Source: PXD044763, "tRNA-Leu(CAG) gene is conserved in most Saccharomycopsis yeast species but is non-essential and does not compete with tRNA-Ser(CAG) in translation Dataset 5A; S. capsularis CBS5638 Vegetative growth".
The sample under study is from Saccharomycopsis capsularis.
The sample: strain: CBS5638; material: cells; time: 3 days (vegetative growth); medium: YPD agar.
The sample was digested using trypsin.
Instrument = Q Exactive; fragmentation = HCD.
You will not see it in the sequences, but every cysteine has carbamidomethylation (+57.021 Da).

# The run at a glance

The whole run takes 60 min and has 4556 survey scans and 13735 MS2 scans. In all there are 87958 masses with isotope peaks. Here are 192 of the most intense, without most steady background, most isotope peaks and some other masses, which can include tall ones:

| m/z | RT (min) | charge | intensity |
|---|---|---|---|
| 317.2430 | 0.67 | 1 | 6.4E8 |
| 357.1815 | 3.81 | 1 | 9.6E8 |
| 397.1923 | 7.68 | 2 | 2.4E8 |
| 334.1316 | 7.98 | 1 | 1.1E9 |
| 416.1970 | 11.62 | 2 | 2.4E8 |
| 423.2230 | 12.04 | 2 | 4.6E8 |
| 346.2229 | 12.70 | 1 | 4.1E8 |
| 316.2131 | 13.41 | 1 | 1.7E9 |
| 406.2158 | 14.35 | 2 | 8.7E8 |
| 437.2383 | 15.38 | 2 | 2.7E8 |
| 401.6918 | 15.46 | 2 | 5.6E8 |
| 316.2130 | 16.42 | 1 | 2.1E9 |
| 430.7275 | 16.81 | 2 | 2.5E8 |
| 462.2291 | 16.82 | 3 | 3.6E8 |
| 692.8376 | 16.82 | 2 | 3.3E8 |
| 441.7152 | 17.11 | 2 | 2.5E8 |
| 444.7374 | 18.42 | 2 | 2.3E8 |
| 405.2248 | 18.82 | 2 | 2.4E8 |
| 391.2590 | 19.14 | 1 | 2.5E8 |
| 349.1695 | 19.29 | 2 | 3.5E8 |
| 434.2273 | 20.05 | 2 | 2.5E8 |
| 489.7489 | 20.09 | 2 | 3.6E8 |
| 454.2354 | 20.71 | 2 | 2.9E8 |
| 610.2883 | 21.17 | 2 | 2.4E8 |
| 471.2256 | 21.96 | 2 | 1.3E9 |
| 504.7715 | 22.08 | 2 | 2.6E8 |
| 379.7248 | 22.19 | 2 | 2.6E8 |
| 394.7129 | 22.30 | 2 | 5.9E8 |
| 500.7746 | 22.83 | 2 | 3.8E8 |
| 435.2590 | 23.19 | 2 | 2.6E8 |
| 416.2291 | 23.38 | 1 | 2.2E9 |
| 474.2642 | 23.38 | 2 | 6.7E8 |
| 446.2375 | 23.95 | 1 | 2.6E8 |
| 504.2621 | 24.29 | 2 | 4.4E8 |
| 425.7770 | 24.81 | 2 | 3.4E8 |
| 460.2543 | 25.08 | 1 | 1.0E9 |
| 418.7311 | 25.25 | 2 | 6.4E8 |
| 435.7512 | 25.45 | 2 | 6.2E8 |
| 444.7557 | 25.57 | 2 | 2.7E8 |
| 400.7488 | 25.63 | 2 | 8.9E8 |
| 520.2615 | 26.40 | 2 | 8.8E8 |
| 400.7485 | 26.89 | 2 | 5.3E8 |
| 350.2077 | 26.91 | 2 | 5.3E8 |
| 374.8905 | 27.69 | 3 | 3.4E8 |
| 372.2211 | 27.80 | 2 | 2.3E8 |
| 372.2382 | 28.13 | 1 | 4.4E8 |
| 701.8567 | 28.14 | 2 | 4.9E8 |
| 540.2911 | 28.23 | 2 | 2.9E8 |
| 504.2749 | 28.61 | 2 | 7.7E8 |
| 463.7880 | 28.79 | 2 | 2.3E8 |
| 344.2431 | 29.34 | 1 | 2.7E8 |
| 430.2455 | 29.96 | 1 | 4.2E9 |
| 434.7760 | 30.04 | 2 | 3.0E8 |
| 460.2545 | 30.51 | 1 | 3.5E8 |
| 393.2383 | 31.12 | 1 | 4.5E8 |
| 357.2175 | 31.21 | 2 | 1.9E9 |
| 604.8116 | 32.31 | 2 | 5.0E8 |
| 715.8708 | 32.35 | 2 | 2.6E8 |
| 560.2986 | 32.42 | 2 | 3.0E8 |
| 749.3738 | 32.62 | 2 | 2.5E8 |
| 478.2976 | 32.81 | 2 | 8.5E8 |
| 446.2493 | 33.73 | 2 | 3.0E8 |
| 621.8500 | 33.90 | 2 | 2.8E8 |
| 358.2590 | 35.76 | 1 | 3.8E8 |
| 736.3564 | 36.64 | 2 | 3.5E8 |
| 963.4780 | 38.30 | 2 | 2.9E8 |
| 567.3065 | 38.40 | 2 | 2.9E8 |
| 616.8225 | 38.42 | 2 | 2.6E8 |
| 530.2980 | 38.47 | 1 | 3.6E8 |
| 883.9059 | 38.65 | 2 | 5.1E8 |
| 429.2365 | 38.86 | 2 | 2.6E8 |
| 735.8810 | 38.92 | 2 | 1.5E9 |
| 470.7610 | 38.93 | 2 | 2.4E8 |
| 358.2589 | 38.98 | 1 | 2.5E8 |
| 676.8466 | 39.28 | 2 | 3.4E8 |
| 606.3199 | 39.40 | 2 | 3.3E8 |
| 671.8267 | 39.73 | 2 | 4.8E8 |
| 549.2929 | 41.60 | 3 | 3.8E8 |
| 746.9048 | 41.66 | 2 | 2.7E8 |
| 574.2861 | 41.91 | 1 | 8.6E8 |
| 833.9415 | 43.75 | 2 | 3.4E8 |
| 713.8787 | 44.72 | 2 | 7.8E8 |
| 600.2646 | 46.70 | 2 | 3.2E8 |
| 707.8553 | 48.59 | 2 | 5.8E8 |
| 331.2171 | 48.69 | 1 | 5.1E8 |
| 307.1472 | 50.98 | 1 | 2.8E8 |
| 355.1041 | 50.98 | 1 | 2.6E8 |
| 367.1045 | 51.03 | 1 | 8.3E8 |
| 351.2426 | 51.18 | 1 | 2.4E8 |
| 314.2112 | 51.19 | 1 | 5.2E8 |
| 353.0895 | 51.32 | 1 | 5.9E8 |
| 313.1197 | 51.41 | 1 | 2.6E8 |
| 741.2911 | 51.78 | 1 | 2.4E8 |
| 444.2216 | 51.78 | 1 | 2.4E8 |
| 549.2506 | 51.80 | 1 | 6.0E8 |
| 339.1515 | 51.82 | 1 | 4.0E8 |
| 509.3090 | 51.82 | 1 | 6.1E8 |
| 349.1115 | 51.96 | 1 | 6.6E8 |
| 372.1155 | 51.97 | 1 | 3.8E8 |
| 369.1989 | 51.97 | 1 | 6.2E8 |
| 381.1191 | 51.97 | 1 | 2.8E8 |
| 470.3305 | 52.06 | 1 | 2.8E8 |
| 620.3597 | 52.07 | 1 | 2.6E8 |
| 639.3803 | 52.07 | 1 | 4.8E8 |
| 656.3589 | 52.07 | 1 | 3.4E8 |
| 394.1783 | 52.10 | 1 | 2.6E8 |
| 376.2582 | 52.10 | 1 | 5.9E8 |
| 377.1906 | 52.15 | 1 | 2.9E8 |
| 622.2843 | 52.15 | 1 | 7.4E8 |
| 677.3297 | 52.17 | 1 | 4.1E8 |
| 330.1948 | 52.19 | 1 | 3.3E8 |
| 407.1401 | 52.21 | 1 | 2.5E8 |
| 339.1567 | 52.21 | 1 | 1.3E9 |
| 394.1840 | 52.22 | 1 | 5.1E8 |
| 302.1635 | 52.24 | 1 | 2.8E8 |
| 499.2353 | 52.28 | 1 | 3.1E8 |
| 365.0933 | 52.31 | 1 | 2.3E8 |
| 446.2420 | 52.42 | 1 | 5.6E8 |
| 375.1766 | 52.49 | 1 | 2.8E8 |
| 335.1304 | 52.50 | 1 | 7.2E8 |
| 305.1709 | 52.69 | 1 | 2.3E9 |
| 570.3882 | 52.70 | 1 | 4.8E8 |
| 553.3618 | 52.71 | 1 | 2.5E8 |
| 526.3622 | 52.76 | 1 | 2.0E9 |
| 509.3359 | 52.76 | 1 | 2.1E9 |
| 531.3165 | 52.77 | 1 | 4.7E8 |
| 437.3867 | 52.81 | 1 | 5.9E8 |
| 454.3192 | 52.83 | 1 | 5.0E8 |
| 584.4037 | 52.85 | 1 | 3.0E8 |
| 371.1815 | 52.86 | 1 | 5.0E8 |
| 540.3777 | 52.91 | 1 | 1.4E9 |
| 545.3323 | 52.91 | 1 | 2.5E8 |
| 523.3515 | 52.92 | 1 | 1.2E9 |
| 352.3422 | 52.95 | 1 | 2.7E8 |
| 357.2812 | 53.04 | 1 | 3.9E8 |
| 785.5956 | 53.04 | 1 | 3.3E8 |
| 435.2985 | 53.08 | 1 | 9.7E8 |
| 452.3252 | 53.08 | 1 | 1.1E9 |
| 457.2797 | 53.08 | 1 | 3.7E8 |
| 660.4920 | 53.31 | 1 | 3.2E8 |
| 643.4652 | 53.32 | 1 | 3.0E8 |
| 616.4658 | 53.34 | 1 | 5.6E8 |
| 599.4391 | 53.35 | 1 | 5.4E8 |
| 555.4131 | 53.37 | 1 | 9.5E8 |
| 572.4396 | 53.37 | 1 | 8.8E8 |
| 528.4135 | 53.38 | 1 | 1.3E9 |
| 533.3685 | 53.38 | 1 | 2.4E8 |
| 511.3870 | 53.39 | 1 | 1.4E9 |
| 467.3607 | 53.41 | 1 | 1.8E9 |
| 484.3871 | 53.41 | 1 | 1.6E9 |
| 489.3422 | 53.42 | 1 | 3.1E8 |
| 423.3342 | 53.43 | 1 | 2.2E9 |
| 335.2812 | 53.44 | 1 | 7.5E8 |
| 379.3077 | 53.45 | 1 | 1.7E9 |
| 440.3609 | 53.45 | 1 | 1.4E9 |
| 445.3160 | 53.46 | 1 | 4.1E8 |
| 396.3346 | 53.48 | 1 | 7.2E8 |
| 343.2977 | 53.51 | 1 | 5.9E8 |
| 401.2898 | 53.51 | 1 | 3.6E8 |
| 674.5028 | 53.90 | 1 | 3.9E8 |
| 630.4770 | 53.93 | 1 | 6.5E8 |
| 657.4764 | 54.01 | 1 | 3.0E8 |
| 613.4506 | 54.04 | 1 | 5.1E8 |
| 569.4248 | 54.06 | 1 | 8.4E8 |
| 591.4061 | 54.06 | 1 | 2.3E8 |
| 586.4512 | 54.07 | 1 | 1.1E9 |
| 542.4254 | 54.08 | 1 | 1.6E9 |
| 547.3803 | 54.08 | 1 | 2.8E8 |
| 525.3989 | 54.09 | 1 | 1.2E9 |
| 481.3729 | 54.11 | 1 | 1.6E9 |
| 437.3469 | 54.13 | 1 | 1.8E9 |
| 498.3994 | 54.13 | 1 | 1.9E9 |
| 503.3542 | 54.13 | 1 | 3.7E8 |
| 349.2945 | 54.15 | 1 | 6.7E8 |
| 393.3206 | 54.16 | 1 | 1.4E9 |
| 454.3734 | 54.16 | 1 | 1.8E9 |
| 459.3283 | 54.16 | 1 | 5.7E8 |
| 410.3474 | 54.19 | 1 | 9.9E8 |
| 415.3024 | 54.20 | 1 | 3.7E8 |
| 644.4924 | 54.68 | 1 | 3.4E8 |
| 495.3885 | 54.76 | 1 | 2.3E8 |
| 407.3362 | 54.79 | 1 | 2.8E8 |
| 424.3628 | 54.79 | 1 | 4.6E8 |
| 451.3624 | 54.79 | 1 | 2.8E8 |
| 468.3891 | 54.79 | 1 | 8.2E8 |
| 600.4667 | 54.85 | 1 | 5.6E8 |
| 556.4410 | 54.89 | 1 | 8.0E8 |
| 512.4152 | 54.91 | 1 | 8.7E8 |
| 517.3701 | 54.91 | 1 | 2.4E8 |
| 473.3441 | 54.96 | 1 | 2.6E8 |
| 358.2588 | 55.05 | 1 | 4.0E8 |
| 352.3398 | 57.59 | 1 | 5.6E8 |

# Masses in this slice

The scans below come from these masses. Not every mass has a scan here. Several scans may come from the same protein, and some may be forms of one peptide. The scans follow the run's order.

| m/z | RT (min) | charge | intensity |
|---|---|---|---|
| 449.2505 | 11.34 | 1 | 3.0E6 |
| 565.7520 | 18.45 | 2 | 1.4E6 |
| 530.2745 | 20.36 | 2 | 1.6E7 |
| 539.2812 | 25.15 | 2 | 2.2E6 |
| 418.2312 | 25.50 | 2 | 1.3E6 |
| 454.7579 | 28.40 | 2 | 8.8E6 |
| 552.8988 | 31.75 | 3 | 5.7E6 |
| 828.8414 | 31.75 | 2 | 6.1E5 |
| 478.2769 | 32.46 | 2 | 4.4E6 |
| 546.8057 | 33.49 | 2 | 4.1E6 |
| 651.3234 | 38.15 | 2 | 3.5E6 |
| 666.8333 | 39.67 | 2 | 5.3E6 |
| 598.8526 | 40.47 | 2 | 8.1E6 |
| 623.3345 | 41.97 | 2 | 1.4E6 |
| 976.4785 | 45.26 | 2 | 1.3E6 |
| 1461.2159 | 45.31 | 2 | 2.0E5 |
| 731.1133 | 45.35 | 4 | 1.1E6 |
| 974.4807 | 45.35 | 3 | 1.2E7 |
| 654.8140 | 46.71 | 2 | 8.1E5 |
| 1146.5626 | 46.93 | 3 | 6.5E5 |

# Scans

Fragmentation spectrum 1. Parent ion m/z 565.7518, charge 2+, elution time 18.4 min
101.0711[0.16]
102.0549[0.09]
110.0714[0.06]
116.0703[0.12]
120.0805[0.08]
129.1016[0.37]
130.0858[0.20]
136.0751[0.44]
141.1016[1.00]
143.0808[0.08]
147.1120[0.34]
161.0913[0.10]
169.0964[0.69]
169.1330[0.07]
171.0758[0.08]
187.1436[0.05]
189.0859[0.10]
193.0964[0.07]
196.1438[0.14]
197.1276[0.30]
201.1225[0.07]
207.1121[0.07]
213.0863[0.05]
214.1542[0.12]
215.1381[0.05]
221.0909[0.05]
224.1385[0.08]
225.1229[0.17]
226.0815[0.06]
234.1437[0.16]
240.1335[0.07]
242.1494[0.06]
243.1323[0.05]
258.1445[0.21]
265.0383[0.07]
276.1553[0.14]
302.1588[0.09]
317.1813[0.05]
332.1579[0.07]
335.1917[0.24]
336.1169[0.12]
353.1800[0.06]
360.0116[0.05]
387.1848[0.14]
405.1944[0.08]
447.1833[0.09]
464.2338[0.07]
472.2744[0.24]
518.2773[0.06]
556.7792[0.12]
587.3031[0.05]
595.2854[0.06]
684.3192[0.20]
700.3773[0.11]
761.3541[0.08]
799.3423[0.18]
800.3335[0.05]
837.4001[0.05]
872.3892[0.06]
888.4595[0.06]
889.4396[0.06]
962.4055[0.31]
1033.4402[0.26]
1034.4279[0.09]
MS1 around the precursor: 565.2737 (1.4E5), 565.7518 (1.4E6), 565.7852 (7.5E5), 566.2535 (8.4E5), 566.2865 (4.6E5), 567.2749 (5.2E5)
Peak assignments: y_1 +K 147.1120, y_2 +S 234.1437, y_3 +T 335.1917, y_4 +E 464.2338, y_6 +GY 684.3192, y_7 +D 799.3423, y_8 +Y 962.4055, y_9 +A 1033.4402, b_2 +PA 169.0964, b_3 +Y 332.1579, b_4 +D 447.1833, y_1-H2O 129.1016, y_1-NH3 130.0858, y_3-H2O 317.1813, a_2 141.1016, int. TS-CO 161.0913, int. TS-H2O 171.0758, int. TS 189.0859, int. GY-CO 193.0964, int. GY 221.0909, int. YDG 336.1169, immonium E 102.0549, immonium Y 136.0751
Peptide candidates:
* PAYDGYETSK | almost certain
Source protein: Lipid-binding protein (DASC09_013650, A0AAV5QI27, Saccharomycopsis crataegensis)

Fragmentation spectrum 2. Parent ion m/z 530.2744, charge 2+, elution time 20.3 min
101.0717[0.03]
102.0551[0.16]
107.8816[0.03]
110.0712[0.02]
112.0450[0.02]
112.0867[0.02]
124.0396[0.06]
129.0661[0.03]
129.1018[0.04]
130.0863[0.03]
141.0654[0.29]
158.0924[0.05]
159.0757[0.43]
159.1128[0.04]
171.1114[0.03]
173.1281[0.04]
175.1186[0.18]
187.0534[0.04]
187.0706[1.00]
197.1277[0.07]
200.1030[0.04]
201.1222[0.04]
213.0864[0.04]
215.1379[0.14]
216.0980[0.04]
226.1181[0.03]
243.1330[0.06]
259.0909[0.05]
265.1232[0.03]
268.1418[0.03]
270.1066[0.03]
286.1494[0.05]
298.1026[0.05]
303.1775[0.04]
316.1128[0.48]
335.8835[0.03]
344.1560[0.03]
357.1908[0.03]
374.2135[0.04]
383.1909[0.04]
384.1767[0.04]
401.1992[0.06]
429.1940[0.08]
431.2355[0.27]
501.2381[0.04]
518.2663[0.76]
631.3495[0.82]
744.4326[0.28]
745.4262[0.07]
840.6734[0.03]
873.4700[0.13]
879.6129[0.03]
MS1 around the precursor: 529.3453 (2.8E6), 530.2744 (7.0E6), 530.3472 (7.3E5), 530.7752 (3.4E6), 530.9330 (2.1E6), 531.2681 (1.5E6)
Peak assignments: y_1 +R 175.1186, y_2 +Q 303.1775, y_3 +A 374.2135, y_4 +G 431.2355, y_5 +S 518.2663, y_6 +L 631.3495, y_7 +I 744.4326, y_8 +E 873.4700, b_2 +GE 187.0706, b_3 +E 316.1128, b_4 +I 429.1940, y_1-NH3 158.0924, y_2-NH3 286.1494, y_3-NH3 357.1908, y_5-NH3 501.2381, b_3-H2O 298.1026, a_2 159.0757, a_4 401.1992, int. GA 129.0661, int. LS-CO 173.1281, int. AQ 200.1030, int. LS 201.1222, int. EI-CO 215.1379, int. SGA 216.0980, int. EI 243.1330, int. EE 259.0909, int. SGAQ 344.1560, immonium Q 101.0717, immonium E 102.0551, immonium R-NH3 112.0867
Peptide candidates:
* GEEILSGAQR | almost certain
Source protein: aspartate--tRNA ligase (DASC09_031610, A0AAV5QMP2, Saccharomycopsis crataegensis)

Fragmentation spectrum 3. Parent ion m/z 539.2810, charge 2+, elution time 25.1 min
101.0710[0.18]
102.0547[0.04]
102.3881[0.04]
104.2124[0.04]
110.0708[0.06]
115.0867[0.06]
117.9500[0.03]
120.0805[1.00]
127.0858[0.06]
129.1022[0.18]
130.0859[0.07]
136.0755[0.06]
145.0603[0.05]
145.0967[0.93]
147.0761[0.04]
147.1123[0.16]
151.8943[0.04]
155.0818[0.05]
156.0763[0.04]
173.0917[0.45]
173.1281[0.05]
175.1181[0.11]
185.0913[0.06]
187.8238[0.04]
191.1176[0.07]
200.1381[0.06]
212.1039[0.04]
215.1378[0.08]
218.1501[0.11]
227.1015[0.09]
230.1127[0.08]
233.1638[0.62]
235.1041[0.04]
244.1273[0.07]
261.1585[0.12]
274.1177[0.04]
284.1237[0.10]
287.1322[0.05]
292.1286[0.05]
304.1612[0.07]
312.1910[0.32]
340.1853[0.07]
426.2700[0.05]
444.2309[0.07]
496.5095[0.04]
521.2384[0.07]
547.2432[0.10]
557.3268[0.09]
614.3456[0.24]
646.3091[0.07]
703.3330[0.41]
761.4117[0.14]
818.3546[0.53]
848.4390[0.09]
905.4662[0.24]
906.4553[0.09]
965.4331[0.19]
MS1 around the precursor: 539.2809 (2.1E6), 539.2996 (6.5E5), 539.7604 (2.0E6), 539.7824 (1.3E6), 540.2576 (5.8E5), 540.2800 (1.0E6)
Peak assignments: y_1 +K 147.1123, y_2 +A 218.1501, y_5 +PEL 557.3268, y_6 +G 614.3456, y_7 +F 761.4117, y_8 +S 848.4390, y_9 +G 905.4662, b_2 +TA 173.0917, b_3 +G 230.1127, b_6 +SFG 521.2384, y_1-H2O 129.1022, y_1-NH3 130.0859, y_2-H2O 200.1381, y_9-H2O^2 444.2309, b_2-H2O 155.0818, b_3-H2O 212.1039, a_2 145.0967, int. GS 145.0603, int. PE 227.1015, int. GSF-H2O 274.1177, int. GPE 284.1237, int. GSF 292.1286, int. PEL 340.1853, immonium E 102.0547, immonium F 120.0805
Peptide candidates:
* TAGSFGPELAK | almost certain
Source protein: Lipid-binding protein (DASC09_013650, A0AAV5QI27, Saccharomycopsis crataegensis)

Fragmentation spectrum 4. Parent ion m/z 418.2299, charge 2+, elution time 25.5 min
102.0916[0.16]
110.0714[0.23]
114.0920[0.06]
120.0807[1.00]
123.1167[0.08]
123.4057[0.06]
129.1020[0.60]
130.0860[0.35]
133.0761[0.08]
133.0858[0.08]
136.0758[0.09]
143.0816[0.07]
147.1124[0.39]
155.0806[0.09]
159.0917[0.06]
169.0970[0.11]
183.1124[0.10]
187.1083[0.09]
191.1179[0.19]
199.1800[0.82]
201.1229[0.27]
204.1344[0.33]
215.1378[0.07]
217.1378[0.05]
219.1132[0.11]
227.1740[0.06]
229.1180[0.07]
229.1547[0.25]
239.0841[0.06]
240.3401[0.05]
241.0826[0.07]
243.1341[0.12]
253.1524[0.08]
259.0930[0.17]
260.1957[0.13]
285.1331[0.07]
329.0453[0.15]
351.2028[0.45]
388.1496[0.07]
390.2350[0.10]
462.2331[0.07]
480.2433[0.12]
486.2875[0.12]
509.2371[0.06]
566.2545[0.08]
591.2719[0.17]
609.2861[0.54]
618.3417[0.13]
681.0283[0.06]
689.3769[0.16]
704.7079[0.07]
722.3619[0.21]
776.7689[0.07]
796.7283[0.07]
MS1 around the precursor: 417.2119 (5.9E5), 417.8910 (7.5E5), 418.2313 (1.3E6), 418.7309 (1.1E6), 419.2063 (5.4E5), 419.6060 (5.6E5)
Peak assignments: y_1 +K 147.1124, y_2 +G 204.1344, y_3 +F 351.2028, y_4 +E 480.2433, y_5 +E 609.2861, y_6 +I 722.3619, b_2 +LI 227.1740, y_1-H2O 129.1020, y_1-NH3 130.0860, y_2-NH3 187.1083, y_4-H2O 462.2331, y_5-H2O 591.2719, a_2 199.1800, int. IE-CO 215.1378, int. EE-H2O 241.0826, int. IE 243.1341, int. EE 259.0930, immonium F 120.0807
Peptide candidates:
* LIEEFGK | almost certain
Source protein: ATP-binding cassette bilirubin transporter (DASC09_015420, A0AAV5QI02, Saccharomycopsis crataegensis)

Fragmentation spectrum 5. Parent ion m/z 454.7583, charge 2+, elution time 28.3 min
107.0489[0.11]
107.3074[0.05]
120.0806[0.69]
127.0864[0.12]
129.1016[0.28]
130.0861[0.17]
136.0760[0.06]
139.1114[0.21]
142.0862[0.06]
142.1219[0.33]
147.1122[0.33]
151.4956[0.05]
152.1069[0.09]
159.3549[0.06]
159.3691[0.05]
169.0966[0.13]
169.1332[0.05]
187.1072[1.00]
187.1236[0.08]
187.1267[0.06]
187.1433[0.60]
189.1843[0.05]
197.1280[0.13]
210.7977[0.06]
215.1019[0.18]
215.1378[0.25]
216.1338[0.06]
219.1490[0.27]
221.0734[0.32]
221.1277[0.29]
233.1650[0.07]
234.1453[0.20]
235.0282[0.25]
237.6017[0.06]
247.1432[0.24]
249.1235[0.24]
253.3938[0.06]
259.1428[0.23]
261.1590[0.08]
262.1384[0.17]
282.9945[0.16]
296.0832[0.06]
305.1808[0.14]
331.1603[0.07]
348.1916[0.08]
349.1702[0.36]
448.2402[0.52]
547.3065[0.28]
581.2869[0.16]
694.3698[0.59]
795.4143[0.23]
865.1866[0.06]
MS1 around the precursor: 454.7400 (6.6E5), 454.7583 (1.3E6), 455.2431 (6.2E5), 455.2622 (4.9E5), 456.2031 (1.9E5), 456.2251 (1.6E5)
Peak assignments: y_1 +K 147.1122, y_2 +D 262.1384, y_3 +S 349.1702, y_4 +V 448.2402, y_5 +V 547.3065, y_6 +F 694.3698, y_7 +T 795.4143, b_2 +IT 215.1378, y_1-H2O 129.1016, y_1-NH3 130.0861, y_3-H2O 331.1603, b_2-H2O 197.1280, a_2 187.1433, int. VS-H2O 169.0966, int. VS 187.1072, int. FV-CO 219.1490, int. TF-CO 221.1277, int. FV 247.1432, int. TF 249.1235, int. TFV 348.1916, immonium F 120.0806
Peptide candidates:
* ITFVVSDK | almost certain
Source protein: Acetyl-CoA carboxylase (DASC09_011690, A0AAV5QGQ6, Saccharomycopsis crataegensis)

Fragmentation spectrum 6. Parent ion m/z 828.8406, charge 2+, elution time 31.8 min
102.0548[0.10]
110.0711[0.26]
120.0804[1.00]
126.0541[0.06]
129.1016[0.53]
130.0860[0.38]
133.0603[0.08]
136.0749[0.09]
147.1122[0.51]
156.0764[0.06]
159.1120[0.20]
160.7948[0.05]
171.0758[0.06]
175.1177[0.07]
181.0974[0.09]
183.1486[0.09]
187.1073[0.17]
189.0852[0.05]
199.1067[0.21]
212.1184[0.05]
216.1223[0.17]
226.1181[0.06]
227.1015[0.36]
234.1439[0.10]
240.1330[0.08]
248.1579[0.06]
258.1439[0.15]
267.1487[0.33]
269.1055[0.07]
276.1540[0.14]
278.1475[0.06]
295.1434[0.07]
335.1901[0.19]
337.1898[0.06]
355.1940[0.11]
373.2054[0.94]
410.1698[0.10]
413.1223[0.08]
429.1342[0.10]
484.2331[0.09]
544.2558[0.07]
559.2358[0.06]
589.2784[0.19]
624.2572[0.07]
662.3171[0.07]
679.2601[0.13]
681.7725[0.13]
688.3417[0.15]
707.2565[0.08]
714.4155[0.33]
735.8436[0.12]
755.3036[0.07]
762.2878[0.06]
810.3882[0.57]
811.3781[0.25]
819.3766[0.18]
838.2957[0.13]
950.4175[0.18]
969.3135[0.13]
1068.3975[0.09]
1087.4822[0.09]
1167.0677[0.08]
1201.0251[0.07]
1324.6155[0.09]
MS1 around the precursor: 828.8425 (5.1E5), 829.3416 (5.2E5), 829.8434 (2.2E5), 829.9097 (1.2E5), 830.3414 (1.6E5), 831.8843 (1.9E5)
Peak assignments: y_1 +K 147.1122, y_2 +E 276.1540, y_3 +P 373.2054, y_5 +SE 589.2784, y_6 +V 688.3417, y_7 +M 819.3766, y_8 +M 950.4175, y_9 +H 1087.4822, y_9^2 544.2558, y_10^2 +C 624.2572, y_11^2 +D 681.7725, y_12^2 +F 755.3036, b_2 +FF 295.1434, b_3 +D 410.1698, b_5 +CH 707.2565, b_6 +M 838.2957, b_8 +MV 1068.3975, y_1-H2O 129.1016, y_1-NH3 130.0860, y_2-H2O 258.1439, y_3-H2O 355.1940, y_4-H2O 484.2331, a_2 267.1487, a_5 679.2601, int. VS-CO 159.1120, int. VS 187.1073, int. EP-CO 199.1067, int. EP 227.1015, int. HM 269.1055, int. DCH 413.1223, int. CHM 429.1342, immonium E 102.0548, immonium H 110.0711, immonium F 120.0804
Peptide candidates:
* FFDCHMMVSEPEK | almost certain
Source protein: Ribulose-phosphate 3-epimerase (DASC09_033310, A0AAV5QN01, Saccharomycopsis crataegensis)

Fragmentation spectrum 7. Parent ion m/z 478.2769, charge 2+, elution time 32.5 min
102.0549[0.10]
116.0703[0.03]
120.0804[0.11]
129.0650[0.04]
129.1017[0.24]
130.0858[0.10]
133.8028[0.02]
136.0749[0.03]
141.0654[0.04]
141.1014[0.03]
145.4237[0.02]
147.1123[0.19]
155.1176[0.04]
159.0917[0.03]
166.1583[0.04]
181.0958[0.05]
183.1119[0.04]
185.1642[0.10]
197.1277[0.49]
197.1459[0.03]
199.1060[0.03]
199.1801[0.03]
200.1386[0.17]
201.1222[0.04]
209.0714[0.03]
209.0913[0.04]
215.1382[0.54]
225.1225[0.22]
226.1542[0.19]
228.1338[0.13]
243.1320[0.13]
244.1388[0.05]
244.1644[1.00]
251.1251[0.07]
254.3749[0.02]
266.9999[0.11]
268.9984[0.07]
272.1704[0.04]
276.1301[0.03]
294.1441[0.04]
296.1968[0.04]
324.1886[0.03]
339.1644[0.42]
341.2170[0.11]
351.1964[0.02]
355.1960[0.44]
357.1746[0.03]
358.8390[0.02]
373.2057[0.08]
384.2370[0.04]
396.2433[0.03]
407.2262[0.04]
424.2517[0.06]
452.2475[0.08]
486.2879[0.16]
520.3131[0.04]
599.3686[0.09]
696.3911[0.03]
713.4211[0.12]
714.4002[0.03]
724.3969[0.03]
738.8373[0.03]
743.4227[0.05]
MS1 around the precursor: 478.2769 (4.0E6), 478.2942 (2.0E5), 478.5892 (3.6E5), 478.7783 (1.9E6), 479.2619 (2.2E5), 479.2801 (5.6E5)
Peak assignments: none made
Peptide candidates: not identified

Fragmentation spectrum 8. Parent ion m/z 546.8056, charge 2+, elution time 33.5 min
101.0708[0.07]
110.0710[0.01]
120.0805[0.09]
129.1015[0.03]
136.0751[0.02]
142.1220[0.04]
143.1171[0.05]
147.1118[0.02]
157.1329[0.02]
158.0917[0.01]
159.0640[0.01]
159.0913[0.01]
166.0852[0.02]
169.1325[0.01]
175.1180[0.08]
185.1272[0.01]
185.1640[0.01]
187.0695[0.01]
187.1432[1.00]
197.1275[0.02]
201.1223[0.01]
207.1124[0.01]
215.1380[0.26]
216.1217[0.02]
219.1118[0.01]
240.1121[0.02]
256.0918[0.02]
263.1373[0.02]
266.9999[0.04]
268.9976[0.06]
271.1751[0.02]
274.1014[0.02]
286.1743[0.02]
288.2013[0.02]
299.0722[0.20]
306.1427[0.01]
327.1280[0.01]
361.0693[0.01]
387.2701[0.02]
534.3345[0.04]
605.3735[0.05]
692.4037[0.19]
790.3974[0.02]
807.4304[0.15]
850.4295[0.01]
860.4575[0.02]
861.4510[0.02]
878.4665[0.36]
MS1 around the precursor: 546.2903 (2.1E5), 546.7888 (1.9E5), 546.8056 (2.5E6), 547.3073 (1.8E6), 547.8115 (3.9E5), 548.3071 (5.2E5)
Peak assignments: y_1 +R 175.1180, y_2 +I 288.2013, y_3 +V 387.2701, y_4 +F 534.3345, y_5 +A 605.3735, y_6 +S 692.4037, y_7 +N[Deamidated] 807.4304, y_8 +A 878.4665, b_2 +TL 215.1380, b_3 +A 286.1743, y_1-NH3 158.0917, y_2-NH3 271.1751, y_7-NH3 790.3974, y_8-H2O 860.4575, b_2-H2O 197.1275, a_2 187.1432, int. LA-CO 157.1329, int. LA 185.1272, int. AN[Deamidated] 187.0695, int. AF 219.1118, int. AN[Deamidated]S-H2O 256.0918, int. AN[Deamidated]S 274.1014, int. SAF 306.1427, immonium F 120.0805
Peptide candidates:
* TLAN[Deamidated]SAFVIR | almost certain
Source protein: Plasma membrane ATPase (DASC09_048750, A0AAV5QTI6, Saccharomycopsis crataegensis)

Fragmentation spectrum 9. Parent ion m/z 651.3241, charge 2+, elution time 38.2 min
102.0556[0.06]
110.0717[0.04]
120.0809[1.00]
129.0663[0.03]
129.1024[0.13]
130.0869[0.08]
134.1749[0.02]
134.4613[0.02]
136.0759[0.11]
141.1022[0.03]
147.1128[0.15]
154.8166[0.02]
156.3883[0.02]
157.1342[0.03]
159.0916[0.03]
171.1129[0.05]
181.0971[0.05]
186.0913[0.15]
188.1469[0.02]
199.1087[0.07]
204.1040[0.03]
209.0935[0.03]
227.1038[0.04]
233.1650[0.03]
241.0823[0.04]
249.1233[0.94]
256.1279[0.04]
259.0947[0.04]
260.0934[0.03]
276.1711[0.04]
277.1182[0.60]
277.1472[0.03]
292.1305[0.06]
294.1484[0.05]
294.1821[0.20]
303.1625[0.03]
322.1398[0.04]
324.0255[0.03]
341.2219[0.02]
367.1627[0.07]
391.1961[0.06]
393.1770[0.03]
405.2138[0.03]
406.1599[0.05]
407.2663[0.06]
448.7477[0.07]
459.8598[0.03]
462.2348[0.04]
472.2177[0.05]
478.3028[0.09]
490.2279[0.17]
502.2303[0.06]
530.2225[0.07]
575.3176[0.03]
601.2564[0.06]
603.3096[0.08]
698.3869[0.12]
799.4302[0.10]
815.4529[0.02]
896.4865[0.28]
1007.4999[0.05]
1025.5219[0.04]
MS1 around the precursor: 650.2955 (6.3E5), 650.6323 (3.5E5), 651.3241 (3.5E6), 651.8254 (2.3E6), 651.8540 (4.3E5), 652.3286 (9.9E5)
Peak assignments: y_1 +K 147.1128, y_2 +F 294.1821, y_3 +I 407.2663, y_4 +A 478.3028, y_6 +GY 698.3869, y_7 +T 799.4302, y_8 +P 896.4865, y_8^2 448.7477, y_9 +E 1025.5219, b_2 +FE 277.1182, b_3 +E 406.1599, y_1-H2O 129.1024, y_1-NH3 130.0869, y_2-H2O 276.1711, a_2 249.1233, int. PT-CO 171.1129, int. PT-H2O 181.0971, int. PT 199.1087, int. EP-H2O 209.0935, int. EP 227.1038, int. EE-H2O 241.0823, int. PTG 256.1279, int. EE 259.0947, int. GYA 292.1305, int. TGY 322.1398, int. TGYA 393.1770, int. GYAI 405.2138, int. PTGYA 490.2279, int. PTGYAI 603.3096, immonium E 102.0556, immonium F 120.0809, immonium Y 136.0759
Peptide candidates:
* FEEPTGYAIFK | almost certain
Source protein: Nucleolar protein 56 (DASC09_020880, A0AAV5QJ14, Saccharomycopsis crataegensis)

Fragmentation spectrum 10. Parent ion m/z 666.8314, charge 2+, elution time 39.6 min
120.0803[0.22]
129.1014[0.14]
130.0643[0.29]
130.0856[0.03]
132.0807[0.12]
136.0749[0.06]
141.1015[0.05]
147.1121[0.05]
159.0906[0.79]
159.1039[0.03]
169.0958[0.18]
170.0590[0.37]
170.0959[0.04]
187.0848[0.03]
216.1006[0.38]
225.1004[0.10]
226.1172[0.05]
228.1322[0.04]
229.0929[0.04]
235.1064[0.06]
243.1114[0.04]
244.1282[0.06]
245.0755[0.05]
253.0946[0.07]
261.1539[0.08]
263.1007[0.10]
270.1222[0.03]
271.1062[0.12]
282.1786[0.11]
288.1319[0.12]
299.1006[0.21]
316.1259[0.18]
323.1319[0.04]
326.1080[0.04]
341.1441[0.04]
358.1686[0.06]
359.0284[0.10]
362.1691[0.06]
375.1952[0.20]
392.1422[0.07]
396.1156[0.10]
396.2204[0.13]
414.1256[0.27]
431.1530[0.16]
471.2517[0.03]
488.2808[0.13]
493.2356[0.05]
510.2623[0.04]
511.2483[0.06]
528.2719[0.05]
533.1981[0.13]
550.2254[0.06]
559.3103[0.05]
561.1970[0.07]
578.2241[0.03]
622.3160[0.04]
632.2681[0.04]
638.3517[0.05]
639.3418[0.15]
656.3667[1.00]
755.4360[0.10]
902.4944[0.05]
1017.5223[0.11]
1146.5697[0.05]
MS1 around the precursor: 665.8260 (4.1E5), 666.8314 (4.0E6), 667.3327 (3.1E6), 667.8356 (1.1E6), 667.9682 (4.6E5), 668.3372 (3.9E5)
Peak assignments: y_1 +K 147.1121, y_2 +N 261.1539, y_3 +N 375.1952, y_4 +L 488.2808, y_5 +A 559.3103, y_6 +P 656.3667, y_7 +V 755.4360, y_8 +F 902.4944, y_9 +D 1017.5223, y_10 +E 1146.5697, b_2 +WE 316.1259, b_3 +D 431.1530, b_4 +F 578.2241, y_1-H2O 129.1014, y_1-NH3 130.0856, y_2-NH3 244.1282, y_3-NH3 358.1686, y_4-NH3 471.2517, y_6-NH3 639.3418, a_2 288.1319, a_4 550.2254, int. PA-CO 141.1015, int. PA 169.0958, int. LN 228.1322, int. NN 229.0929, int. DF-CO 235.1064, int. ED 245.0755, int. DF 263.1007, int. PAL 282.1786, int. DFV 362.1691, int. EDF 392.1422, int. PALN 396.2204, int. PALNN 510.2623, immonium F 120.0803, immonium W 159.0906
Peptide candidates:
* WEDFVPALNNK | about even
* WDEFVPALNNK | less likely
Two adjacent residues could be the other way round.

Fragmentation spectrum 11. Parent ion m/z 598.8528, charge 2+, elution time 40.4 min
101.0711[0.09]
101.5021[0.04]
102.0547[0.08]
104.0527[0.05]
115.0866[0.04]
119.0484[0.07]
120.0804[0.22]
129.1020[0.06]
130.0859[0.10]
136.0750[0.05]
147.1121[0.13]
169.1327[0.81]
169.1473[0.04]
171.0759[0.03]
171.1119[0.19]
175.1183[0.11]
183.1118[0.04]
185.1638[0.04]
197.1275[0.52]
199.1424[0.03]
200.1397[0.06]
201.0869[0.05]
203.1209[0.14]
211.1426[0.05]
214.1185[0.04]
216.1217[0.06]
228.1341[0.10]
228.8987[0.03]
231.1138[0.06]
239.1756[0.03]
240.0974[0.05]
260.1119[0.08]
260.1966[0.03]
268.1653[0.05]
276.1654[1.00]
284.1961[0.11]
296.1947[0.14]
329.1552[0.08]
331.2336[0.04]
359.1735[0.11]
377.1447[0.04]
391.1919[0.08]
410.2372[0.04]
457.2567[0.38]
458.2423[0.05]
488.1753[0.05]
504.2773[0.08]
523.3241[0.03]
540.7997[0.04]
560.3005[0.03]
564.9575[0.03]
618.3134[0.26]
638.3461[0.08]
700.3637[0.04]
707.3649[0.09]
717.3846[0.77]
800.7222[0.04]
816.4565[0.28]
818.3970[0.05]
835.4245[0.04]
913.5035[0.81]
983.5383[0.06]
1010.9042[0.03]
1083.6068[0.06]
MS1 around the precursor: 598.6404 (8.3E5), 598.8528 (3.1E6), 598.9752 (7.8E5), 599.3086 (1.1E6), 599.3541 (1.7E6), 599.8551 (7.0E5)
Peak assignments: y_1 +R 175.1183, y_2 +T 276.1654, y_3 +N[Deamidated] 391.1919, y_4 +L 504.2773, y_5 +N 618.3134, y_6 +V 717.3846, y_7 +V 816.4565, y_8 +P 913.5035, y_8^2 457.2567, y_10 +GL 1083.6068, b_2 +LG 171.1119, b_3 +L 284.1961, y_6-NH3 700.3637, int. PV-CO 169.1327, int. PV 197.1275, int. VV 199.1424, int. NL-CO 200.1397, int. LP 211.1426, int. VN 214.1185, int. NL 228.1341, int. GLP 268.1653, int. PVV 296.1947, int. PVVN 410.2372, int. PVVNL 523.3241, int. PVVNLN[Deamidated] 638.3461
Peptide candidates:
* LGLPVVNLN[Deamidated]TR | almost certain
Source protein: aspartate--tRNA ligase (DASC09_031610, A0AAV5QMP2, Saccharomycopsis crataegensis)

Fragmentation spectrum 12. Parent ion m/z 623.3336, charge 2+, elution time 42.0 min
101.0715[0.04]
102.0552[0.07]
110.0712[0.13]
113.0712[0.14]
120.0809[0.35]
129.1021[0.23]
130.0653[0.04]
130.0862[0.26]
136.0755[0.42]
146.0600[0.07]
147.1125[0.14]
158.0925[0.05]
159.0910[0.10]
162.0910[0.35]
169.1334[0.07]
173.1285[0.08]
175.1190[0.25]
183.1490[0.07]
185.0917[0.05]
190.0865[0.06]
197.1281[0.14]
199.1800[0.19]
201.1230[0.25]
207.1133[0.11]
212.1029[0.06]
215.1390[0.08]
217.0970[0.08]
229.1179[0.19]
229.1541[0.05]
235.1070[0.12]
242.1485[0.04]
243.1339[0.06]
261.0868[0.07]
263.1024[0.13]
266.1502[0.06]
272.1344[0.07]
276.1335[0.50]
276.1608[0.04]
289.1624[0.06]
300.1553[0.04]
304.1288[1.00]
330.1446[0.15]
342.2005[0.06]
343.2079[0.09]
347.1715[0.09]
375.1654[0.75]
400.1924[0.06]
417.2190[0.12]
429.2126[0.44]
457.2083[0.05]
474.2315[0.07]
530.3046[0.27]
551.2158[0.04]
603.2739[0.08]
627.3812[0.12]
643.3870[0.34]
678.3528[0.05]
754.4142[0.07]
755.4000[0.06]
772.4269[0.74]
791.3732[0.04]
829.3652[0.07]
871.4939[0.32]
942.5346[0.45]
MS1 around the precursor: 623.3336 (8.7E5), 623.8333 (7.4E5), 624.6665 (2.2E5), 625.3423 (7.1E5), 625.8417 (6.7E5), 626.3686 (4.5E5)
Peak assignments: y_1 +R 175.1190, y_2 +N 289.1624, y_3 +Q 417.2190, y_4 +L 530.3046, y_5 +I 643.3870, y_6 +E 772.4269, y_7 +V 871.4939, y_8 +A 942.5346, b_1 +[Delta:H(2)C(2)]-Y 190.0865, b_2 +N 304.1288, b_3 +A 375.1654, b_4 +V 474.2315, b_5 +E 603.2739, y_1-NH3 158.0925, y_2-NH3 272.1344, y_3-NH3 400.1924, y_6-H2O 754.4142, y_6-NH3 755.4000, b_4-NH3 457.2083, a_1 162.0910, a_2 276.1335, a_3 347.1715, int. VE-CO 201.1230, int. EI-CO 215.1390, int. VE 229.1179, int. LQ 242.1485, int. EI 243.1339, int. AVE 300.1553, int. VEI 342.2005, immonium Q 101.0715, immonium E 102.0552, immonium Y 136.0755
Peptide candidates:
* [Delta:H(2)C(2)]-YNAVEILQNR | highly likely
Source protein: Plasma membrane ATPase (DASC09_048750, A0AAV5QTI6, Saccharomycopsis crataegensis)

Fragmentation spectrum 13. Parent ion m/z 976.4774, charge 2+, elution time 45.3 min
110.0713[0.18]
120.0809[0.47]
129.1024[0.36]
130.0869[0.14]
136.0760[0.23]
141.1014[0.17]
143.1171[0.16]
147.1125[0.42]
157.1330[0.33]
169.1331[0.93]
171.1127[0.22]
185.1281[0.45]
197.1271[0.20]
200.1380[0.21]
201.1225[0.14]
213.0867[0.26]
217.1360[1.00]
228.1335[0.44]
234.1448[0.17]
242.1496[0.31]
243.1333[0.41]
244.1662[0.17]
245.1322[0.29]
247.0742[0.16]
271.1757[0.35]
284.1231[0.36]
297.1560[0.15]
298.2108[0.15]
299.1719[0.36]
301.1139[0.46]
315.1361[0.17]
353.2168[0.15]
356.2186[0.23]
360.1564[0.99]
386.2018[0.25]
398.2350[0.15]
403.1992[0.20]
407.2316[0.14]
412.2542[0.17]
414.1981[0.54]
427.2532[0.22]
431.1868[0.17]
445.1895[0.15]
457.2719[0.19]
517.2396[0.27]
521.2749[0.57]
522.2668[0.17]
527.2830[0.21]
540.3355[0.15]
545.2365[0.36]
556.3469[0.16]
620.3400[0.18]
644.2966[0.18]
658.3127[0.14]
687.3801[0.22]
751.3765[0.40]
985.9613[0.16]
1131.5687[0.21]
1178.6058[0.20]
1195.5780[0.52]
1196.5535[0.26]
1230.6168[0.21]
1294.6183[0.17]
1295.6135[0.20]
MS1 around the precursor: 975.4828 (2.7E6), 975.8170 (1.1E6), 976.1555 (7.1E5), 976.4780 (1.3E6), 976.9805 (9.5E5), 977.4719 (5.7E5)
Peak assignments: y_1 +K 147.1125, y_3 +M[Oxidation]I 407.2316, y_4 +N 521.2749, y_5 +V 620.3400, y_6 +M 751.3765, y_10 1195.5780, y_11 +V 1294.6183, b_2 +IM 245.1322, b_3 +D 360.1564, b_6 +AGG 545.2365, b_7 +L 658.3127, y_1-H2O 129.1024, y_1-NH3 130.0869, y_4-CH4SO 457.2719, y_5-CH4SO 556.3469, y_6-CH4SO 687.3801, y_10-CH4SO 1131.5687, a_2 217.1360, a_6 517.2396, int. GGL 228.1335, int. AGGL 299.1719, int. DAGG 301.1139, int. SDEI 445.1895, y_11 iso1 1295.6135
Peptide candidates:
* IMDAGGLVSDEIMVNM[Oxidation]IK | almost certain
Source protein: Adenylate kinase (ADK1, A0AAV5QXF8, Saccharomycopsis crataegensis)

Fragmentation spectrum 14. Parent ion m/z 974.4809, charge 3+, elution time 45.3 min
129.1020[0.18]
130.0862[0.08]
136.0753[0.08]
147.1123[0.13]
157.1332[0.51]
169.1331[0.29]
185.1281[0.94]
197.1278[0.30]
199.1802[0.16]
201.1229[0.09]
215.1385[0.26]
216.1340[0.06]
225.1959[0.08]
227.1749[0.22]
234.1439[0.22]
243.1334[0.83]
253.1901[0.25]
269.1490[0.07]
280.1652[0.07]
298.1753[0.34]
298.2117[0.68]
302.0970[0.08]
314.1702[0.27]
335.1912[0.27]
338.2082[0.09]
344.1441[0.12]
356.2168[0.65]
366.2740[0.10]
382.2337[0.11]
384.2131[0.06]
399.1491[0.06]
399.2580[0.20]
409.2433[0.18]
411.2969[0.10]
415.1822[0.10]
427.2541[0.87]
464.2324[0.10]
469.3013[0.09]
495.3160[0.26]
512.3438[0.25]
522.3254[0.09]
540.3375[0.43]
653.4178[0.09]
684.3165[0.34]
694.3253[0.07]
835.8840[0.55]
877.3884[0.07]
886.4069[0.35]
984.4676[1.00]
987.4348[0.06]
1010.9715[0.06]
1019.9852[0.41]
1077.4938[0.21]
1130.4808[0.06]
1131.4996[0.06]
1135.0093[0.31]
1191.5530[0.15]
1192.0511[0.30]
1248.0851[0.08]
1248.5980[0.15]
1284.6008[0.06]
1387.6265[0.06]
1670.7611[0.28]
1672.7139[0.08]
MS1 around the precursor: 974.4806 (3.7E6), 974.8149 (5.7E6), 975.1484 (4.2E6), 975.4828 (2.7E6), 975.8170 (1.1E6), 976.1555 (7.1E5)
Compared with scan 1, this peptide measures about 1790.93 Da heavier. The peaks in common include that scan's y_1, y_2, y_3, y_4 and y_6.
Peak assignments: y_1 +K 147.1123, y_2 +S 234.1439, y_3 +T 335.1912, y_4 +E 464.2324, y_6 +GY 684.3165, y_12^2 694.3253, y_15 +PGE 1670.7611, y_15^2 835.8840, y_16^2 +T 886.4069, y_18^2 +PV 984.4676, y_19^2 +A 1019.9852, y_20^2 +D 1077.4938, y_21^2 +D 1135.0093, y_22^2 +L 1191.5530, y_23^2 +L 1248.0851, b_2 +AL 185.1281, b_3 +L 298.2117, b_4 +E 427.2541, b_5 +L 540.3375, b_6 +L 653.4178, y_1-H2O 129.1020, y_1-NH3 130.0862, y_2-H2O 216.1340, y_19-H2O^2 1010.9715, b_4-H2O 409.2433, b_5-H2O 522.3254, a_2 157.1332, a_4 399.2580, a_5 512.3438, int. PV-CO 169.1331, int. PV 197.1278, int. LL-CO 199.1802, int. VT 201.1229, int. LE-CO 215.1385, int. LL 227.1749, int. LE 243.1334, int. PVT-H2O 280.1652, int. PVT 298.1753, int. DDA 302.0970, int. LLE-H2O 338.2082, int. LDD 344.1441, int. LLE 356.2168, int. DDAP 399.1491, int. LDDA 415.1822, int. LLEL 469.3013, immonium Y 136.0753, y_22^2 iso1 1192.0511
Peptide candidates:
* ALLELLDDAPVTPGETRPAYDGYETSK | almost certain
Source protein: Lipid-binding protein (DASC09_013650, A0AAV5QI27, Saccharomycopsis crataegensis)

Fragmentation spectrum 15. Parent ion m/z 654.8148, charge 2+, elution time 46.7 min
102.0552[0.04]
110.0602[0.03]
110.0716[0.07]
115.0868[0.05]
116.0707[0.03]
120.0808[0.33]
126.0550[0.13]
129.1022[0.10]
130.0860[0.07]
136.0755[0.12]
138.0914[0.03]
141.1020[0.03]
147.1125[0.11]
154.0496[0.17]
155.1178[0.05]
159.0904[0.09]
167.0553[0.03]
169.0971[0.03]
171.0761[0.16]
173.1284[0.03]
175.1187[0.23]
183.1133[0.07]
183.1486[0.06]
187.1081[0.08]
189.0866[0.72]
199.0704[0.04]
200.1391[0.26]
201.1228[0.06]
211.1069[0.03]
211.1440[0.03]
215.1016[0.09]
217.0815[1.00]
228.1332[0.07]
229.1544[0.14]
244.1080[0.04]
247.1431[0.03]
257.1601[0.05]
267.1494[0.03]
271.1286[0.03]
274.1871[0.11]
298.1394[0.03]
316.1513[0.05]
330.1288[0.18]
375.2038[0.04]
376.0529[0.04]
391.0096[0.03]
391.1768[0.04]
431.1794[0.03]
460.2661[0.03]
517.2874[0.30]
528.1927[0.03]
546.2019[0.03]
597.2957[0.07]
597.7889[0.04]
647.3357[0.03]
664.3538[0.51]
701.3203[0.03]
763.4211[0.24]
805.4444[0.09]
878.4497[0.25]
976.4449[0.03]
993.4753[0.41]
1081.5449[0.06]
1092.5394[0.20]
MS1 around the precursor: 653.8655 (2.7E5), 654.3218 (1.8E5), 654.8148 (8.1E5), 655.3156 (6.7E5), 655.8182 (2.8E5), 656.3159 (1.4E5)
Peak assignments: none made
Peptide candidates: no reliable match

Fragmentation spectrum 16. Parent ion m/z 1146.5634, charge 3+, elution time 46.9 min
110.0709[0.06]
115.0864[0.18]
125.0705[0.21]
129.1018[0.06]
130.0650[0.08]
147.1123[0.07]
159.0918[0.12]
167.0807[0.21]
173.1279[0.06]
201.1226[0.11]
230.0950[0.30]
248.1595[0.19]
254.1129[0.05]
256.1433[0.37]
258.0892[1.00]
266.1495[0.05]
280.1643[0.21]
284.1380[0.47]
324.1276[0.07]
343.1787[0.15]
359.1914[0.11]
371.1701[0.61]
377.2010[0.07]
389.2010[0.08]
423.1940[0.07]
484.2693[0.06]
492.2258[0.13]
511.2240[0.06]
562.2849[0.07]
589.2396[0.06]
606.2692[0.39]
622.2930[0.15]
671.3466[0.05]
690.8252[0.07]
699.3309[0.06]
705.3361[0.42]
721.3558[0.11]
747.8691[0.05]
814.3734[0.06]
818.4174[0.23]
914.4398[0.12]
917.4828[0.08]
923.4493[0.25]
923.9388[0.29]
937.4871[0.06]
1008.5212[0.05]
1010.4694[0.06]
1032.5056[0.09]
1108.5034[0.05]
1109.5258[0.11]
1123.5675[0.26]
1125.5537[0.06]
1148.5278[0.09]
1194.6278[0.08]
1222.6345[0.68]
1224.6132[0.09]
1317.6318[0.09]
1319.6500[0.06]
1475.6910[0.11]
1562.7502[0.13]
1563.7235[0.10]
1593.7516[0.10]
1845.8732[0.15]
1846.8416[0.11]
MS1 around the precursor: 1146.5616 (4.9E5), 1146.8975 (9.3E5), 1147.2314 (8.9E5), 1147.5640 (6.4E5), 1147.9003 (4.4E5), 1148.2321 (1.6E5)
Peak assignments: none made
Peptide candidates: unidentified

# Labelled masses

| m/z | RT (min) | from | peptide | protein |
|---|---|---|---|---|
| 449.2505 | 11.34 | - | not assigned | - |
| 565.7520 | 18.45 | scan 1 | PAYDGYETSK | Lipid-binding protein (A0AAV5QI27) |
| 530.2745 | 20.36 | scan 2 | GEEILSGAQR | aspartate--tRNA ligase (A0AAV5QMP2) |
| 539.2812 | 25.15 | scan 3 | TAGSFGPELAK | Lipid-binding protein (A0AAV5QI27) |
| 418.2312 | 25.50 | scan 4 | LIEEFGK | ATP-binding cassette bilirubin transporter (A0AAV5QI02) |
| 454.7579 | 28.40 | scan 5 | ITFVVSDK | Acetyl-CoA carboxylase (A0AAV5QGQ6) |
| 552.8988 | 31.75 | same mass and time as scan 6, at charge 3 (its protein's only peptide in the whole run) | FFDCHMMVSEPEK | Ribulose-phosphate 3-epimerase (A0AAV5QN01) (rests on one peptide) |
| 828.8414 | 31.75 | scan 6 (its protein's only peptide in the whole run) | FFDCHMMVSEPEK | Ribulose-phosphate 3-epimerase (A0AAV5QN01) (rests on one peptide) |
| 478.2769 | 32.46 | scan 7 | not assigned | - |
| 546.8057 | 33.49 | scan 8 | TLAN[Deamidated]SAFVIR | Plasma membrane ATPase (A0AAV5QTI6) |
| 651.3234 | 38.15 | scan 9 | FEEPTGYAIFK | Nucleolar protein 56 (A0AAV5QJ14) |
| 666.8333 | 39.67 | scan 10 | WEDFVPALNNK (uncertain) | - |
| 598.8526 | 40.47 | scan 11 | LGLPVVNLN[Deamidated]TR | aspartate--tRNA ligase (A0AAV5QMP2) |
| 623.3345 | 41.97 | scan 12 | [Delta:H(2)C(2)]-YNAVEILQNR | Plasma membrane ATPase (A0AAV5QTI6) |
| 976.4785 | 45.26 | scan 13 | IMDAGGLVSDEIMVNM[Oxidation]IK | ADK1 |
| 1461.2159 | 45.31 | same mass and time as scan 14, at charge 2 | ALLELLDDAPVTPGETRPAYDGYETSK | Lipid-binding protein (A0AAV5QI27) |
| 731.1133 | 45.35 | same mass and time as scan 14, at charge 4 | ALLELLDDAPVTPGETRPAYDGYETSK | Lipid-binding protein (A0AAV5QI27) |
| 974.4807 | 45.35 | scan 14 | ALLELLDDAPVTPGETRPAYDGYETSK | Lipid-binding protein (A0AAV5QI27) |
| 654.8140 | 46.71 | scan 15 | not assigned | - |
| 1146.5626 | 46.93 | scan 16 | not assigned | - |

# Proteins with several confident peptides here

- Scans 1, 3 and 14: 3 peptides of Lipid-binding protein (DASC09_013650, A0AAV5QI27, Saccharomycopsis crataegensis). These scans cover residues 46-56 and 222-248 of its 327 residues.
- Scans 2 and 11: 2 peptides of aspartate--tRNA ligase (DASC09_031610, A0AAV5QMP2, Saccharomycopsis crataegensis). These scans cover residues 214-224 and 469-478 of its 550 residues.
- Scans 8 and 12: 2 peptides of Plasma membrane ATPase (DASC09_048750, A0AAV5QTI6, Saccharomycopsis crataegensis). These scans cover residues 157-166 and 598-607 of its 900 residues.